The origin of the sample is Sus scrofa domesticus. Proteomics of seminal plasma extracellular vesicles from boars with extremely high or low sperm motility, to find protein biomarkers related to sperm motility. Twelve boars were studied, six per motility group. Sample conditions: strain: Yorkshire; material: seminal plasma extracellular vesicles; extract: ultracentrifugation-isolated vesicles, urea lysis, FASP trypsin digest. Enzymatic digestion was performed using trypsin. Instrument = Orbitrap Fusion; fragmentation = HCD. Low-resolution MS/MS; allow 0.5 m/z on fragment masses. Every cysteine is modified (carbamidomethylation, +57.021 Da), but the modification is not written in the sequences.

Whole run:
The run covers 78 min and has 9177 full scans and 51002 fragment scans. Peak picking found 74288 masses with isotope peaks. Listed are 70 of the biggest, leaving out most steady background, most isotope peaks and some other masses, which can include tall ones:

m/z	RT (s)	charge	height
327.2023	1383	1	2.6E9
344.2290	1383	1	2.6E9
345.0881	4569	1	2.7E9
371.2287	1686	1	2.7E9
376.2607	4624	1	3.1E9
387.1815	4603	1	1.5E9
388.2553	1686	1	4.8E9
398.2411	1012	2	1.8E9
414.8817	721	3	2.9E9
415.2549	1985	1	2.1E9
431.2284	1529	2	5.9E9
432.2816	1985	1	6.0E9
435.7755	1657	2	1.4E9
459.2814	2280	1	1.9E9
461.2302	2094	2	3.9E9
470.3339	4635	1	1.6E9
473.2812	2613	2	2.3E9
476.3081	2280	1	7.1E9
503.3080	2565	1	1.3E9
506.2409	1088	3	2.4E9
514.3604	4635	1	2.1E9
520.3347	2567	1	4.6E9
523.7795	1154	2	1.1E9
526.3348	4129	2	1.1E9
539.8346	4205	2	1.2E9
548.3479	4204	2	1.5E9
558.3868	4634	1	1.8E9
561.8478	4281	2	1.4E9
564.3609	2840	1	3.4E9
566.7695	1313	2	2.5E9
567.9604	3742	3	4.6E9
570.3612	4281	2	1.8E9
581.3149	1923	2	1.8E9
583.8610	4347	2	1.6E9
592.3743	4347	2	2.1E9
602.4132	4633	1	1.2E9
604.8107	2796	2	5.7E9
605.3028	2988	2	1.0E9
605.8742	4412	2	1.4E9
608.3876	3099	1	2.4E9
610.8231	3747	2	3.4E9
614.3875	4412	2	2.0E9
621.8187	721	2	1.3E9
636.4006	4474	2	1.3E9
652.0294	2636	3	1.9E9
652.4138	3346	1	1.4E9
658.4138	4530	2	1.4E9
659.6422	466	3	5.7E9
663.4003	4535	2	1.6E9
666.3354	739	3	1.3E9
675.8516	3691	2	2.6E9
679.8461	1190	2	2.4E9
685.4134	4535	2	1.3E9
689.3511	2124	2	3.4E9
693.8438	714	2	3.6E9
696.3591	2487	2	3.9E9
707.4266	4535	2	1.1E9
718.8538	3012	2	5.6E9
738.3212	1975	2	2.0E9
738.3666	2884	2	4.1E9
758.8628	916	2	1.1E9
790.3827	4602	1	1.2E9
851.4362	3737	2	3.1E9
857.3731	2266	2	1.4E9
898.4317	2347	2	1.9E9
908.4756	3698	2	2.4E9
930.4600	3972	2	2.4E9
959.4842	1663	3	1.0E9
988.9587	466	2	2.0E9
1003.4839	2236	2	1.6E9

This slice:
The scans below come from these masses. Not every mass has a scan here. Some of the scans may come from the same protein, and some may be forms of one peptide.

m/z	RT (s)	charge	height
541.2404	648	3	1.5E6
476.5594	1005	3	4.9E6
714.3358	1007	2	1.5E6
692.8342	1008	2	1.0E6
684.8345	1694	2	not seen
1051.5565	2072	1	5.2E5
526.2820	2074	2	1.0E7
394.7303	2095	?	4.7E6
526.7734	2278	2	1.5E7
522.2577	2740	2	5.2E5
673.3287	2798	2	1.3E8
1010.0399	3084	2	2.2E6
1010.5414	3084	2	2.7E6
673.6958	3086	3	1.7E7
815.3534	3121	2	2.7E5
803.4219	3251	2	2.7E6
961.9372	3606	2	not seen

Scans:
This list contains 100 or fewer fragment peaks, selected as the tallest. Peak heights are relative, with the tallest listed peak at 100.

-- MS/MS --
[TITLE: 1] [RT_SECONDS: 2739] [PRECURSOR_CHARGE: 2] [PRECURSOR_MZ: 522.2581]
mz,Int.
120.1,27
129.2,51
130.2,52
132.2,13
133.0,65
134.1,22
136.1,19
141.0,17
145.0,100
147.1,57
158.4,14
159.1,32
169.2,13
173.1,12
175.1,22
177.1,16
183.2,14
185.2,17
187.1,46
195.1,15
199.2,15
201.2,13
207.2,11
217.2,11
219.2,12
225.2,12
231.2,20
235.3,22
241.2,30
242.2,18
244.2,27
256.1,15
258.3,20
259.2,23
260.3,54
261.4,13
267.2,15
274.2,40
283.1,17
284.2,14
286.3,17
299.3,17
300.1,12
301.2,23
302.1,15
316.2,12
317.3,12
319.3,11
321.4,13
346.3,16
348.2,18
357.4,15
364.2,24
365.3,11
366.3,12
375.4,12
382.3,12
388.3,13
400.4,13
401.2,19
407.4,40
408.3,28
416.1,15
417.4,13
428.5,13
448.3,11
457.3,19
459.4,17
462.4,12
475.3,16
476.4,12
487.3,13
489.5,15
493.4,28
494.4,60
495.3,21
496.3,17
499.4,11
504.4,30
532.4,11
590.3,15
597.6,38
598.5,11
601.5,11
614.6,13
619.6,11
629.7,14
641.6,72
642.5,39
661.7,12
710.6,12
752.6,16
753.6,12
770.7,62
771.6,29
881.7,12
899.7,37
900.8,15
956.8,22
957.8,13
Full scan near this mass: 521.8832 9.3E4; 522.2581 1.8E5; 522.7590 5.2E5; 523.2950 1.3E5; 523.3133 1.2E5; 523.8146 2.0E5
Ranking:
1. SGEEFSFLK, 0.99
From: Serpin domain-containing protein (A0A8D0XWD8)
Explained peaks: 120.1 = immonium F, 129.2 = y(1)-H2O, 145.0 = b(2), 147.1 = y(1), 256.1 = b(3)-H2O, 260.3 = y(2), 274.2 = b(3), 407.4 = y(3), 494.4 = y(4), 495.3 = y(4) 13C, 641.6 = y(5), 642.5 = y(5) 13C, 770.7 = y(6), 771.6 = y(6) 13C, 899.7 = y(7), 900.8 = y(7) 13C

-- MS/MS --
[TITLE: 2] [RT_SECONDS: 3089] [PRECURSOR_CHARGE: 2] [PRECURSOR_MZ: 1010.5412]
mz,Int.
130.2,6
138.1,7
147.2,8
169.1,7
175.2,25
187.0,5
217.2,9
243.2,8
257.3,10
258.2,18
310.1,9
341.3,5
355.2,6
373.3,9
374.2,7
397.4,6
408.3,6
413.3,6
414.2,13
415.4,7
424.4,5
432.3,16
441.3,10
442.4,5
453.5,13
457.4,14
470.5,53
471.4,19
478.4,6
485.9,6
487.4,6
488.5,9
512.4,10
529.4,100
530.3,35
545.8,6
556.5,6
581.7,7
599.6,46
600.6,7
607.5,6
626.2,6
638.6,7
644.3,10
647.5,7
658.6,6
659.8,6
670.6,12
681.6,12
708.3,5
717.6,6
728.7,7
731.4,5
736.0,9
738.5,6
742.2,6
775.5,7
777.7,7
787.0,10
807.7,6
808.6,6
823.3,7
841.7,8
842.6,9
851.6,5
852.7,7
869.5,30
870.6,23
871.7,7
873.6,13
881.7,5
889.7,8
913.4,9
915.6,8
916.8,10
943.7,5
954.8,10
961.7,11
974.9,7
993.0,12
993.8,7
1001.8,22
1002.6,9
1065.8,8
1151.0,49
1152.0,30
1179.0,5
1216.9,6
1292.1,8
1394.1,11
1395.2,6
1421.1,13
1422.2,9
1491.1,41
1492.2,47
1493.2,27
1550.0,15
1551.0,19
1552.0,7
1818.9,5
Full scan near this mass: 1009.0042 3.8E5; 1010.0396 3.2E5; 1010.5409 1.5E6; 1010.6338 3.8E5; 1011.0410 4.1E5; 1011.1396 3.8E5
Ranking:
1. AWRDPNEPVLLEEPVVR as its M+1 isotope, 0.99
From: a variant or close relative of Aldo-keto reductase family 1 member A1 (AKR1A1, P50578)
Explained peaks: 175.2 = y(1), 257.3 = y(2)-NH3, 258.2 = b(2), 373.3 = y(3), 397.4 = b(3)-NH3, 414.2 = b(3), 453.5 = y(4)-NH3, 470.5 = y(4), 471.4 = y(4) 13C, 512.4 = b(4)-NH3, 529.4 = b(4), 530.3 = b(4) 13C, 599.6 = y(5), 600.6 = y(5) 13C, 728.7 = y(6), 841.7 = y(7), 851.6 = b(7)-H2O, 852.7 = b(7)-NH3, 869.5 = b(7), 873.6 = b(15)^2, 881.7 = y(15)^2, 954.8 = y(8), 974.9 = y(16)^2, 1065.8 = b(9), 1151.0 = y(10), 1152.0 = y(10) 13C, 1394.1 = y(12), 1395.2 = y(12) 13C, 1421.1 = b(12), 1422.2 = b(12) 13C, 1491.1 = y(13), 1492.2 = y(13) 13C, 1550.0 = b(13)

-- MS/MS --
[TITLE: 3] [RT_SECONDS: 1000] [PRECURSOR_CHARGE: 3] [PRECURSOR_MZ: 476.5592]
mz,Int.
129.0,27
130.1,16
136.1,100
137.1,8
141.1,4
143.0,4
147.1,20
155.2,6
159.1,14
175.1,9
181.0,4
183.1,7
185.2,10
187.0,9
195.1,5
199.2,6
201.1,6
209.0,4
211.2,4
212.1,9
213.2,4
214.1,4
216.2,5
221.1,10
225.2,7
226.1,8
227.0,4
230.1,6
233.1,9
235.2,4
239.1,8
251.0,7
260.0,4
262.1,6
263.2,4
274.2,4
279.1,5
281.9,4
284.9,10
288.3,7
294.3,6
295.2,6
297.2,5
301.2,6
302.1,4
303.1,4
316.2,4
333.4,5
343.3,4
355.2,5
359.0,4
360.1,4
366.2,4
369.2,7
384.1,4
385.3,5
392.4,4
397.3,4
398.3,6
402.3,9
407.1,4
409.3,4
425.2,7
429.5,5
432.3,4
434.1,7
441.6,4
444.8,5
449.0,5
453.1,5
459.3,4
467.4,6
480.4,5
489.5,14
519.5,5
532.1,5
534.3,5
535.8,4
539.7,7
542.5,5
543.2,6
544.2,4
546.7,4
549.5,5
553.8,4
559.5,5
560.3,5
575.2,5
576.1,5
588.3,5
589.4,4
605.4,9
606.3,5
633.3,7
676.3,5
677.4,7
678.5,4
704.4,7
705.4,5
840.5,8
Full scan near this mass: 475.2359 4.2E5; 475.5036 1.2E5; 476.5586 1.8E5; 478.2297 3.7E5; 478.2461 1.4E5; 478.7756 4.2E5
Ranking:
1. YDATHYKDTWK, 0.99
From: Aldo-keto reductase family 1 member A1 (AKR1A1, P50578)
Explained peaks: 136.1 = immonium Y, 147.1 = y(1), 159.1 = immonium W, 279.1 = b(2), 489.5 = y(7)^2, 588.3 = b(5), 677.4 = y(5), 678.5 = y(5) 13C, 840.5 = y(6)

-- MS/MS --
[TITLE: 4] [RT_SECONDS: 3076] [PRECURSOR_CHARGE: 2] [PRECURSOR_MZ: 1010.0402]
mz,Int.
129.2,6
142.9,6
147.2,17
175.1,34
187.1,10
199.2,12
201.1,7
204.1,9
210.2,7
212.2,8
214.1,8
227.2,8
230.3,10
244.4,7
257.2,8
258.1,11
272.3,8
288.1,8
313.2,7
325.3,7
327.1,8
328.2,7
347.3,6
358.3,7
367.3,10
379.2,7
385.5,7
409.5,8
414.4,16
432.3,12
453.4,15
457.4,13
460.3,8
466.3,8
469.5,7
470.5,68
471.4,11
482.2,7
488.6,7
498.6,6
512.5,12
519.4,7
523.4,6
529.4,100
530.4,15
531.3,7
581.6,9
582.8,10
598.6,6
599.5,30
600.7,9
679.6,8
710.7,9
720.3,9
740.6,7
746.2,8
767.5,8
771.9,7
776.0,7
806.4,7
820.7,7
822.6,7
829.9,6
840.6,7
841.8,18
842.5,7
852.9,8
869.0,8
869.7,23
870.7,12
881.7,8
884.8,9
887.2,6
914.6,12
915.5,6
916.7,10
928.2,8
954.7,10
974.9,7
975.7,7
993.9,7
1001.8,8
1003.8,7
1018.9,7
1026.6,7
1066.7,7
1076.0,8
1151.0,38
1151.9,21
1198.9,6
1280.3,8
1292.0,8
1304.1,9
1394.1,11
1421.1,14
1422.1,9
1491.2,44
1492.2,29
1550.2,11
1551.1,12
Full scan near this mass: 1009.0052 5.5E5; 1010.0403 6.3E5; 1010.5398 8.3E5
Ranking:
1. AWRDPNEPVLLEEPVVR, 0.99
From: a variant or close relative of Aldo-keto reductase family 1 member A1 (AKR1A1, P50578)
Explained peaks: 175.1 = y(1), 230.3 = a(2), 414.4 = b(3), 453.4 = y(4)-NH3, 470.5 = y(4), 471.4 = y(4) 13C, 512.5 = b(4)-NH3, 529.4 = b(4), 530.4 = b(4) 13C, 598.6 = a(5), 599.5 = y(5), 600.7 = y(5) 13C, 710.7 = y(6)-H2O, 740.6 = b(6), 746.2 = y(13)^2, 841.8 = y(7), 869.7 = b(7), 870.7 = b(7) 13C, 881.7 = y(15)^2, 954.7 = y(8), 974.9 = y(16)^2, 1151.0 = y(10), 1151.9 = y(10) 13C, 1292.0 = b(11), 1394.1 = y(12), 1421.1 = b(12), 1422.1 = b(12) 13C, 1491.2 = y(13), 1492.2 = y(13) 13C

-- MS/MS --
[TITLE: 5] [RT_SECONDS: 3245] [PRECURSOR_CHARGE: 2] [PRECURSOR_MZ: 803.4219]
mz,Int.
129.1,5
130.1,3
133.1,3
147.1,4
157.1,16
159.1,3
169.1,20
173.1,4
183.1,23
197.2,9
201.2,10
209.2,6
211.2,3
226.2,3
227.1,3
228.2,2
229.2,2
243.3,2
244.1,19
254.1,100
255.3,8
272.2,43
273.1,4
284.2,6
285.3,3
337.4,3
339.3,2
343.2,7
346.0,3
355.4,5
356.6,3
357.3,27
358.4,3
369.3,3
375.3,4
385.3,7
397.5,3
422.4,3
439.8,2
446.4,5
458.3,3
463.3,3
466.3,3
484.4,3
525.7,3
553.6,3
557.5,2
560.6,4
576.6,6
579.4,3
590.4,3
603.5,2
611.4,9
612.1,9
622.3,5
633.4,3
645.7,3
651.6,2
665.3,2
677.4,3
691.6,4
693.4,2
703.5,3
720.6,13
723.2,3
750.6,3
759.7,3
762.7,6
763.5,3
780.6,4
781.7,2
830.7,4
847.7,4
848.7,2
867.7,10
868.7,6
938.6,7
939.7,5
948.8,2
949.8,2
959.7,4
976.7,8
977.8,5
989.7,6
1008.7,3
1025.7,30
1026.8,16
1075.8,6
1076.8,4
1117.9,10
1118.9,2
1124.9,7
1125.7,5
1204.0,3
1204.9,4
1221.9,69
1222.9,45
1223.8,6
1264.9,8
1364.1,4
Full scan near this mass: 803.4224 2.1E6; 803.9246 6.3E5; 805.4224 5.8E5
Ranking:
1. LSAIPVSAFCNAEVK, 0.99
From: Kynurenine--oxoglutarate transaminase 3 (KYAT3, A0A8D1N135)
Explained peaks: 183.1 = b(2)-H2O, 201.2 = b(2), 254.1 = b(3)-H2O, 272.2 = b(3), 357.3 = y(3)-H2O or a(4), 375.3 = y(3), 385.3 = b(4), 446.4 = y(4), 553.6 = a(6), 560.6 = y(5), 611.4 = y(11)^2, 720.6 = y(6), 867.7 = y(7), 938.6 = y(8), 939.7 = y(8) 13C, 1008.7 = y(9)-NH3, 1025.7 = y(9), 1026.8 = y(9) 13C, 1124.9 = y(10), 1125.7 = y(10) 13C, 1221.9 = y(11), 1222.9 = y(11) 13C

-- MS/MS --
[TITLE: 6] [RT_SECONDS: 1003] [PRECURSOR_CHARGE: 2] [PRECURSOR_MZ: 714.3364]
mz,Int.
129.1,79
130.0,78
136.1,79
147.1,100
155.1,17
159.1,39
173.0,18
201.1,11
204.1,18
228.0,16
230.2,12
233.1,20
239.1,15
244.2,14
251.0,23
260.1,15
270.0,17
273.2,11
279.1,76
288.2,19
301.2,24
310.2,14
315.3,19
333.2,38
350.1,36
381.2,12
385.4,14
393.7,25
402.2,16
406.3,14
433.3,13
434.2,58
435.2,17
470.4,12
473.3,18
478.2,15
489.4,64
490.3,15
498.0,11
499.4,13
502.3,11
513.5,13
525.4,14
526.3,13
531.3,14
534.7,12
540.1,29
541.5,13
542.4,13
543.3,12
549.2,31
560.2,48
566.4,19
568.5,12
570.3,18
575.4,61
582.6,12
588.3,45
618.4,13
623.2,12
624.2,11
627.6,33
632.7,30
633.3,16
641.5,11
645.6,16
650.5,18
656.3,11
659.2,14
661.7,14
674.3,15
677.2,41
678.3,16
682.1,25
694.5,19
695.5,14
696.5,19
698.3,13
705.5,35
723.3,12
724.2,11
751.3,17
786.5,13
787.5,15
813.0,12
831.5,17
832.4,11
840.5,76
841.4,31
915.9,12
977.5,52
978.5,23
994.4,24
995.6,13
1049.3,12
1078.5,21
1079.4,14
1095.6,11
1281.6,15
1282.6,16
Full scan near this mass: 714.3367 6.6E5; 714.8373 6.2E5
The same neutral mass as scan 3, at another charge and at about the same time. The peaks in common include scan 3's b(2), b(5), y(1), y(5), y(6) and y(7)^2.
Ranking:
1. YDATHYKDTWK, 0.99
From: Aldo-keto reductase family 1 member A1 (AKR1A1, P50578)
Explained peaks: 129.1 = y(1)-H2O, 147.1 = y(1), 159.1 = immonium W, 251.0 = a(2), 279.1 = b(2), 333.2 = y(2), 350.1 = b(3), 434.2 = y(3), 435.2 = y(3) 13C, 489.4 = y(7)^2, 549.2 = y(4), 570.3 = b(5)-H2O, 575.4 = y(9)^2, 588.3 = b(5), 677.2 = y(5), 678.3 = y(5) 13C, 705.5 = prec-H2O^2, 751.3 = b(6), 840.5 = y(6), 841.4 = y(6) 13C, 977.5 = y(7), 978.5 = y(7) 13C, 994.4 = b(8), 995.6 = b(8) 13C, 1078.5 = y(8), 1079.4 = y(8) 13C, 1281.6 = b(10)

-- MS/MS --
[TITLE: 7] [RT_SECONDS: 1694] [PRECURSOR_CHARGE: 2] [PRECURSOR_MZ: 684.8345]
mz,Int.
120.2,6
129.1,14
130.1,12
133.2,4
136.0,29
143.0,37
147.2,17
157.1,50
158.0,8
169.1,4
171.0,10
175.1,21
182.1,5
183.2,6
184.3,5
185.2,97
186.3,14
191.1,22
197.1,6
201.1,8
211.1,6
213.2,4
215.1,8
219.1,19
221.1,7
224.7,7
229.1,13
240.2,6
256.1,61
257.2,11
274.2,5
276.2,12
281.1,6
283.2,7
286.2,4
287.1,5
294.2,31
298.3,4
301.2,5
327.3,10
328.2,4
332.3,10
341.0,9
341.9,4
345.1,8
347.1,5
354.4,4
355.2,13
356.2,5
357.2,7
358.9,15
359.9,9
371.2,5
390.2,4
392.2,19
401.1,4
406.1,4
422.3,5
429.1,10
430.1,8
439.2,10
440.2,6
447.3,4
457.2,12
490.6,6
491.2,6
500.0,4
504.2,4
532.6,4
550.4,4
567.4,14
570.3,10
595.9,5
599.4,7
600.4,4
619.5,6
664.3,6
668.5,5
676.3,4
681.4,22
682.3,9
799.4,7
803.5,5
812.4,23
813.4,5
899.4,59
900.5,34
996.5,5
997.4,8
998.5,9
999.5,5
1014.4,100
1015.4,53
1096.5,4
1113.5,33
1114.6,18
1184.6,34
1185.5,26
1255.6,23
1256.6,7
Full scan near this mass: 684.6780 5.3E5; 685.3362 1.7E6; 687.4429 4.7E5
Ranking:
1. IAAVDSMNQYTR, 0.99
From: Kynurenine--oxoglutarate transaminase 3 (KYAT3, A0A8D1N135)
Explained peaks: 136.0 = immonium Y, 157.1 = a(2), 175.1 = y(1), 185.2 = b(2), 256.1 = b(3), 276.2 = y(2), 327.3 = a(4), 355.2 = b(4), 422.3 = y(3)-NH3, 439.2 = y(3), 550.4 = y(4)-NH3, 567.4 = y(4), 664.3 = y(5)-NH3, 681.4 = y(5), 682.3 = y(5) 13C, 812.4 = y(6), 813.4 = y(6) 13C, 899.4 = y(7), 900.5 = y(7) 13C, 996.5 = y(8)-H2O, 997.4 = y(8)-NH3, 1014.4 = y(8), 1015.4 = y(8) 13C, 1096.5 = y(9)-NH3, 1113.5 = y(9), 1114.6 = y(9) 13C, 1184.6 = y(10), 1185.5 = y(10) 13C, 1255.6 = y(11), 1256.6 = y(11) 13C

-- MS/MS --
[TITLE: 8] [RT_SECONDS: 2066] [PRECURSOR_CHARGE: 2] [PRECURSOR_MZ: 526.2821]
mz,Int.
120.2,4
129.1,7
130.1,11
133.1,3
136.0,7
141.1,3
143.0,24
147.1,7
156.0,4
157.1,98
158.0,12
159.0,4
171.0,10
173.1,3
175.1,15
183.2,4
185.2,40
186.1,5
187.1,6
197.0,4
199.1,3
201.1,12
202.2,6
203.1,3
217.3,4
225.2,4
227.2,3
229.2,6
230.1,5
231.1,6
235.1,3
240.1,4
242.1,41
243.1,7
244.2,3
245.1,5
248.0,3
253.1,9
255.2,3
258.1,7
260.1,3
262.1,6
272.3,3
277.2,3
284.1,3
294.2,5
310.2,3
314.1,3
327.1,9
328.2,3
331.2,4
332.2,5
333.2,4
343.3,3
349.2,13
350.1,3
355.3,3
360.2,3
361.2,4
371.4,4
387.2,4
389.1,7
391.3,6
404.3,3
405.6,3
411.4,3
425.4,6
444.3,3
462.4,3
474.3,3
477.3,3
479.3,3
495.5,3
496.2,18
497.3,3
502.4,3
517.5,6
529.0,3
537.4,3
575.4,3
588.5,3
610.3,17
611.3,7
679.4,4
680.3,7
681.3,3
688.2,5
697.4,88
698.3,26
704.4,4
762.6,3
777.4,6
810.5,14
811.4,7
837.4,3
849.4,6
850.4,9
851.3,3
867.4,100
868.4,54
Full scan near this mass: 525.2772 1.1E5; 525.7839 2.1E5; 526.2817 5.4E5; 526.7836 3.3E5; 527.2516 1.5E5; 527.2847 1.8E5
Ranking:
1. ALGLSNFSSR, 0.99
From: Aldo-keto reductase family 1 member A1 (AKR1A1, P50578)
Explained peaks: 120.2 = immonium F, 157.1 = a(2) or y(1)-H2O, 175.1 = y(1), 185.2 = b(2), 242.1 = b(3), 245.1 = y(2)-NH3, 262.1 = y(2), 327.1 = a(4), 332.2 = y(3)-NH3, 349.2 = y(3), 350.1 = y(3) 13C, 355.3 = b(4), 496.2 = y(4), 497.3 = y(4) 13C, 610.3 = y(5), 611.3 = y(5) 13C, 679.4 = y(6)-H2O, 680.3 = y(6)-NH3, 681.3 = y(6)-NH3 13C, 697.4 = y(6), 698.3 = y(6) 13C, 810.5 = y(7), 811.4 = y(7) 13C, 850.4 = y(8)-NH3, 851.3 = y(8)-NH3 13C, 867.4 = y(8), 868.4 = y(8) 13C

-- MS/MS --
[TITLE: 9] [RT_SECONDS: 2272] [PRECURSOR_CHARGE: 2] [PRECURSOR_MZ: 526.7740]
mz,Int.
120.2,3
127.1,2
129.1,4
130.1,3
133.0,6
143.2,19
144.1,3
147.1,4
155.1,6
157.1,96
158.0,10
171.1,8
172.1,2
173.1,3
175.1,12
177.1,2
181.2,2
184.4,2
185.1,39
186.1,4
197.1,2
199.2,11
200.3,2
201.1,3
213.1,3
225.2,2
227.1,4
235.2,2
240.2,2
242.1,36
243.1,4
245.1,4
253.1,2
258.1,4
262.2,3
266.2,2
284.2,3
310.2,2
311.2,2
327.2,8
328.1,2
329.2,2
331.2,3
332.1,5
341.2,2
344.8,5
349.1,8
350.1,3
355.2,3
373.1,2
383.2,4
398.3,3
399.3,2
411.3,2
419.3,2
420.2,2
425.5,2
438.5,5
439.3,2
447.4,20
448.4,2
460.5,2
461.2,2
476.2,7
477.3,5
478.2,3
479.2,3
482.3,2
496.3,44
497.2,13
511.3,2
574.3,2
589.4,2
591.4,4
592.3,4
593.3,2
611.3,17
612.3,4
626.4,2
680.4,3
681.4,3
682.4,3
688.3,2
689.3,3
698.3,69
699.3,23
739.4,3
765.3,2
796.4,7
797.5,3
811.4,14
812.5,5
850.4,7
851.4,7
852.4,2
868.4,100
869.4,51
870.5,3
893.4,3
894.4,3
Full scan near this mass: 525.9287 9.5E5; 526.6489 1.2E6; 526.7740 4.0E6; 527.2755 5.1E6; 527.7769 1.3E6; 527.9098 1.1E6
Compared with scan 8, the neutral mass is about 0.98 Da heavier. The peaks in common include that scan's b(2), b(3), b(4), y(1), y(2), y(3) and y(4).
Ranking:
1. ALGLSN[+0.9840]FSSR, 0.99
From: Aldo-keto reductase family 1 member A1 (AKR1A1, P50578)
Explained peaks: 120.2 = immonium F, 157.1 = a(2) or y(1)-H2O, 175.1 = y(1), 185.1 = b(2), 242.1 = b(3), 245.1 = y(2)-NH3, 262.2 = y(2), 327.2 = a(4), 331.2 = y(3)-H2O, 332.1 = y(3)-NH3, 349.1 = y(3), 355.2 = b(4), 479.2 = y(4)-NH3, 496.3 = y(4), 497.2 = y(4) 13C, 611.3 = y(5), 612.3 = y(5) 13C, 680.4 = y(6)-H2O, 698.3 = y(6), 699.3 = y(6) 13C, 811.4 = y(7), 812.5 = y(7) 13C, 851.4 = y(8)-NH3, 852.4 = y(8)-NH3 13C, 868.4 = y(8), 869.4 = y(8) 13C

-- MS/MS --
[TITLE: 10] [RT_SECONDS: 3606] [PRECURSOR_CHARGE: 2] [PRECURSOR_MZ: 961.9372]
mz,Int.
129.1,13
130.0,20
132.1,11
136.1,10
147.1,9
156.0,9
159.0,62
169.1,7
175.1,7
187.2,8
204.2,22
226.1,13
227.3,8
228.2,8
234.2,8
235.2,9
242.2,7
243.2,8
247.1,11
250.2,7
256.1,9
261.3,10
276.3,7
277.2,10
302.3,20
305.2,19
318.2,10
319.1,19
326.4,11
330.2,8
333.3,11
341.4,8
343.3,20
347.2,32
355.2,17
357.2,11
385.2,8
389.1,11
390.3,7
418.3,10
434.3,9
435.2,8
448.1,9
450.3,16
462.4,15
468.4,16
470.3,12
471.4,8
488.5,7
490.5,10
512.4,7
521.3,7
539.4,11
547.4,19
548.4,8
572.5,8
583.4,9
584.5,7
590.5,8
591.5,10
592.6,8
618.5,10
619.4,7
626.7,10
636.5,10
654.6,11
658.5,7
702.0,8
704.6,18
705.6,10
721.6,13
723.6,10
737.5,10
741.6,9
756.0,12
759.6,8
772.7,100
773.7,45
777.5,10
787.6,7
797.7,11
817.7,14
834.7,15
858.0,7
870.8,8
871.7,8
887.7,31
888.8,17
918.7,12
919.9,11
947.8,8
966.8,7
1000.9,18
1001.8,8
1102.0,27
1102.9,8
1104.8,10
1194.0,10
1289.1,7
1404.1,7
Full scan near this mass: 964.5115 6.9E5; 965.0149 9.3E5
Ranking:
1. WCSSDWTLDPQELASK, 0.99
From: Kynurenine--oxoglutarate transaminase 3 (KYAT3, A0A8D1N135)
Explained peaks: 147.1 = y(1), 234.2 = y(2), 305.2 = y(3), 347.2 = b(2), 418.3 = y(4), 434.3 = b(3), 521.3 = b(4), 547.4 = y(5), 548.4 = y(5) 13C, 618.5 = b(5)-H2O, 636.5 = b(5), 658.5 = y(6)-NH3, 772.7 = y(7), 773.7 = y(7) 13C, 870.8 = y(8)-NH3, 887.7 = y(8), 888.8 = y(8) 13C, 1000.9 = y(9), 1001.8 = y(9) 13C, 1102.0 = y(10), 1102.9 = y(10) 13C

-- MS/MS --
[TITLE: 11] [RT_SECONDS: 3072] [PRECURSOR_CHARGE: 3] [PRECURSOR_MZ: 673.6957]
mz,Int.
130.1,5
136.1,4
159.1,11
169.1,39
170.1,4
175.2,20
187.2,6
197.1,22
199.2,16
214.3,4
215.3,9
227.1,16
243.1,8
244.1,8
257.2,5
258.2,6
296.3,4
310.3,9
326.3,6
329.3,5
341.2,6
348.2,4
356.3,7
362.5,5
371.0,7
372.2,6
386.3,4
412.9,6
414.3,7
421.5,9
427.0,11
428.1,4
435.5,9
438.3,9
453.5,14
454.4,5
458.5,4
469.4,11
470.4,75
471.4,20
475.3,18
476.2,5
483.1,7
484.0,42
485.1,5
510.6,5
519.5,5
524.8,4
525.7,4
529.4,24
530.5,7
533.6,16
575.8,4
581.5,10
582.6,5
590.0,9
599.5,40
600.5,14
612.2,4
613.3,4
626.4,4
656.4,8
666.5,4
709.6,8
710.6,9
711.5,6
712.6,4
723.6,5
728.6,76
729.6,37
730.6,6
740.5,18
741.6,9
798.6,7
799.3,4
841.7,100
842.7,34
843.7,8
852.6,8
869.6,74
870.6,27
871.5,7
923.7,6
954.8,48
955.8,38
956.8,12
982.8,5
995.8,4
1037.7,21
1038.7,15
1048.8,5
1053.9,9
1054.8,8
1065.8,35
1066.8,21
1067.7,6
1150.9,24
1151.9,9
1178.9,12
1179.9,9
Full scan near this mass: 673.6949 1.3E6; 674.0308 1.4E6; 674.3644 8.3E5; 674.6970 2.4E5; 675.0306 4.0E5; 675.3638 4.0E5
Same neutral mass as scan 4, at another charge and at about the same time. Shared peaks include scan 4's b(6), b(7), y(1), y(4), y(5), y(7), y(8) and y(10).
Ranking:
1. AWRDPNEPVLLEEPVVR, 0.99
From: a variant or close relative of Aldo-keto reductase family 1 member A1 (AKR1A1, P50578)
Explained peaks: 159.1 = immonium W, 175.2 = y(1), 258.2 = b(2), 414.3 = b(3), 421.5 = y(7)^2, 435.5 = b(7)^2, 453.5 = y(4)-NH3, 454.4 = y(4)-NH3 13C, 470.4 = y(4), 471.4 = y(4) 13C, 484.0 = b(8)^2, 529.4 = b(4), 530.5 = b(4) 13C, 533.6 = b(9)^2, 590.0 = b(10)^2, 599.5 = y(5), 600.5 = y(5) 13C, 626.4 = b(5), 710.6 = y(6)-H2O, 723.6 = b(6)-NH3, 728.6 = y(6), 729.6 = y(6) 13C, 740.5 = b(6), 741.6 = b(6) 13C, 841.7 = y(7), 842.7 = y(7) 13C, 852.6 = b(7)-NH3, 869.6 = b(7), 870.6 = b(7) 13C, 954.8 = y(8), 1053.9 = y(9), 1065.8 = b(9), 1066.8 = b(9) 13C, 1150.9 = y(10), 1151.9 = y(10) 13C, 1178.9 = b(10), 1179.9 = b(10) 13C

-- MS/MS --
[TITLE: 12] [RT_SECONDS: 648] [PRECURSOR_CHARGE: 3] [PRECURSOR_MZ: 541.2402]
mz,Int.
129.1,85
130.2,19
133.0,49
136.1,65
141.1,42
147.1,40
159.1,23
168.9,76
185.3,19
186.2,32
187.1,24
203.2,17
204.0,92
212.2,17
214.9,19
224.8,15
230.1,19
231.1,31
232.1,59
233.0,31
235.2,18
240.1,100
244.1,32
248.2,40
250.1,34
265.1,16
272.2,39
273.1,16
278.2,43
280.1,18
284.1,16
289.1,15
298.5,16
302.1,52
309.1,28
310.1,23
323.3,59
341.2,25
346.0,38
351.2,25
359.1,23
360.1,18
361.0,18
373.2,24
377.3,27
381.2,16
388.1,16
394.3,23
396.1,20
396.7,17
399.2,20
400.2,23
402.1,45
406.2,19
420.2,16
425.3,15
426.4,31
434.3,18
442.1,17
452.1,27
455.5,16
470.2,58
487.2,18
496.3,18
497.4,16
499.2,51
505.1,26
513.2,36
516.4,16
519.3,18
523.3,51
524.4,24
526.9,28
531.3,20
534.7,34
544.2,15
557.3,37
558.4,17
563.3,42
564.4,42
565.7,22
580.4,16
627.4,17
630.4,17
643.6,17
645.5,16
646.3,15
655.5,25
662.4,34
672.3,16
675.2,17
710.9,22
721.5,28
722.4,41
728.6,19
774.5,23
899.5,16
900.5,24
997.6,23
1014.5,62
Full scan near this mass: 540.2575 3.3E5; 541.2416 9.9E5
Ranking: not identified

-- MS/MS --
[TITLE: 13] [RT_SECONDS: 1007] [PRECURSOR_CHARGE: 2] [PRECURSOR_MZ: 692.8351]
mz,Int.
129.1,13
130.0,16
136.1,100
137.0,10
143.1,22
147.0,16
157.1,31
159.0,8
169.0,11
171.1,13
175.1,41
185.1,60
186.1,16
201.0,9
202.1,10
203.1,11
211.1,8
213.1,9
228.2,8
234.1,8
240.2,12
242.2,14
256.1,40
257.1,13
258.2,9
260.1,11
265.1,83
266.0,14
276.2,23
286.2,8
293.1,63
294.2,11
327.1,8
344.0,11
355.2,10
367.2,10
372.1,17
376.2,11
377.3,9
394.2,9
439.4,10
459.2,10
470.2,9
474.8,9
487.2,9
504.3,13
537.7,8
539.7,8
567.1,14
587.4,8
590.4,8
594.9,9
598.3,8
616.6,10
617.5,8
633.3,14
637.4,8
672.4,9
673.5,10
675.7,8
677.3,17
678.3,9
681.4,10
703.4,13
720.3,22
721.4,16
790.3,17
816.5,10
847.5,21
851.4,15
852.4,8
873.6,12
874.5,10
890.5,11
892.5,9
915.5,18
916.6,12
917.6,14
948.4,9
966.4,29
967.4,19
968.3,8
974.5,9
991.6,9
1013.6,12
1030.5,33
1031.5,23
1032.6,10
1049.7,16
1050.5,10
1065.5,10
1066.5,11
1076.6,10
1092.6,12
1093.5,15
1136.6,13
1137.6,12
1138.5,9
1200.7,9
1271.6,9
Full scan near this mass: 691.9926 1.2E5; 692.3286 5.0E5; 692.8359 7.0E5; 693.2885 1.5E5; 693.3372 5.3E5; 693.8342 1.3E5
Against scan 7, this peptide measures about 16.00 Da heavier. Shared peaks include that scan's b(2), b(3), b(4), y(1), y(2), y(3), y(4) and y(5). Moved by the same mass: that scan's y(7) to 915.5, y(8) to 1030.5, y(11) to 1271.6.
Ranking:
1. IAAVDSM[+15.9949]NQYTR, 0.99
From: Kynurenine--oxoglutarate transaminase 3 (KYAT3, A0A8D1N135)
Explained peaks: 136.1 = immonium Y, 157.1 = a(2), 175.1 = y(1), 185.1 = b(2), 228.2 = a(3), 256.1 = b(3), 276.2 = y(2), 355.2 = b(4), 439.4 = y(3), 470.2 = b(5), 567.1 = y(4), 681.4 = y(5), 915.5 = y(7), 916.6 = y(7) 13C, 1030.5 = y(8), 1031.5 = y(8) 13C, 1271.6 = y(11)

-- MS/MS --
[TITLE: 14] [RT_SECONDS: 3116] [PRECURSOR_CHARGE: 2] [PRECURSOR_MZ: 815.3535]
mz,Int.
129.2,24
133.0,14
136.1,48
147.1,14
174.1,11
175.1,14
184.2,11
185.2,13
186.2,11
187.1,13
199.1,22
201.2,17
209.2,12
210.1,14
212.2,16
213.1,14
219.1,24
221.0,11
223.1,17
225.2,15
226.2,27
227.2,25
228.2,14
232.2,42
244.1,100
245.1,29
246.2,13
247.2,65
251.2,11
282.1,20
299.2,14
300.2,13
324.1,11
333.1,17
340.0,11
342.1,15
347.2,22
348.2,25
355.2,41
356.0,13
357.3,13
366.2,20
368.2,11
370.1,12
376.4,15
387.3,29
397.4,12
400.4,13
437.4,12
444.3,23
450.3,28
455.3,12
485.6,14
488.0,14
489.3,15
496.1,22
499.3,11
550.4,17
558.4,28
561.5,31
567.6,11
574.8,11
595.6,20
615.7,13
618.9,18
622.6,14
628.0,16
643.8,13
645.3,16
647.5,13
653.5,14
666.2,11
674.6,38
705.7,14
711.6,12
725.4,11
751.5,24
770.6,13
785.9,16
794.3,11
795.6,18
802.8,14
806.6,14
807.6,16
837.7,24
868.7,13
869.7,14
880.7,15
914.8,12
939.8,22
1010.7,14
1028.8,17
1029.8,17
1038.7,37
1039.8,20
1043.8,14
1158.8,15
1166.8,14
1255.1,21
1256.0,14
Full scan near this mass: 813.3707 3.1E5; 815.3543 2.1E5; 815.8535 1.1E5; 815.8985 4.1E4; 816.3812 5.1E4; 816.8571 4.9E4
Ranking:
1. MDEPECYFNSLPK, 0.99
From: Kynurenine--oxoglutarate transaminase 3 (KYAT3, A0A8D1N135)
Explained peaks: 129.2 = y(1)-H2O, 136.1 = immonium Y, 147.1 = y(1), 219.1 = a(2), 226.2 = y(2)-H2O, 244.1 = y(2), 247.2 = b(2), 348.2 = a(3), 357.3 = y(3), 376.4 = b(3), 444.3 = y(4), 455.3 = b(4)-H2O, 558.4 = y(5), 628.0 = y(10)^2, 806.6 = prec-H2O^2, 868.7 = y(7)

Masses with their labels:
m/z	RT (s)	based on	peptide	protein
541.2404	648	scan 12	unassigned	-
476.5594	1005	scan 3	YDATHYKDTWK	AKR1A1
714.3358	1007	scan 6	YDATHYKDTWK	AKR1A1
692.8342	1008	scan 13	IAAVDSM[+15.9949]NQYTR	KYAT3
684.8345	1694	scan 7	IAAVDSMNQYTR	KYAT3
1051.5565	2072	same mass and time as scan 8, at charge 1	ALGLSNFSSR	AKR1A1
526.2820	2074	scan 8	ALGLSNFSSR	AKR1A1
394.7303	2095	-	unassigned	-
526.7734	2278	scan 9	ALGLSN[+0.9840]FSSR	AKR1A1
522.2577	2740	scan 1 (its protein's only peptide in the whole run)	SGEEFSFLK	Serpin domain-containing protein (A0A8D0XWD8) (rests on one peptide)
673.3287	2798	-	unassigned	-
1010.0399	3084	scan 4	AWRDPNEPVLLEEPVVR	a variant or close relative of AKR1A1
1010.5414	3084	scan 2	AWRDPNEPVLLEEPVVR as its M+1 isotope	a variant or close relative of AKR1A1
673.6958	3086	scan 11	AWRDPNEPVLLEEPVVR	a variant or close relative of AKR1A1
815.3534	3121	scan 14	MDEPECYFNSLPK	KYAT3
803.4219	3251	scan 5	LSAIPVSAFCNAEVK	KYAT3
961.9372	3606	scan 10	WCSSDWTLDPQELASK	KYAT3

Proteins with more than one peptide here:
- Scans 2, 3, 4, 6, 8, 9 and 11: 3 peptides of Aldo-keto reductase family 1 member A1 (AKR1A1, P50578) or of its close relatives.
- Scans 5, 7, 10, 13 and 14: 4 peptides of Kynurenine--oxoglutarate transaminase 3 (KYAT3, A0A8D1N135). These scans cover residues 178-189, 278-293, 422-434 and 498-512 of its 545 residues.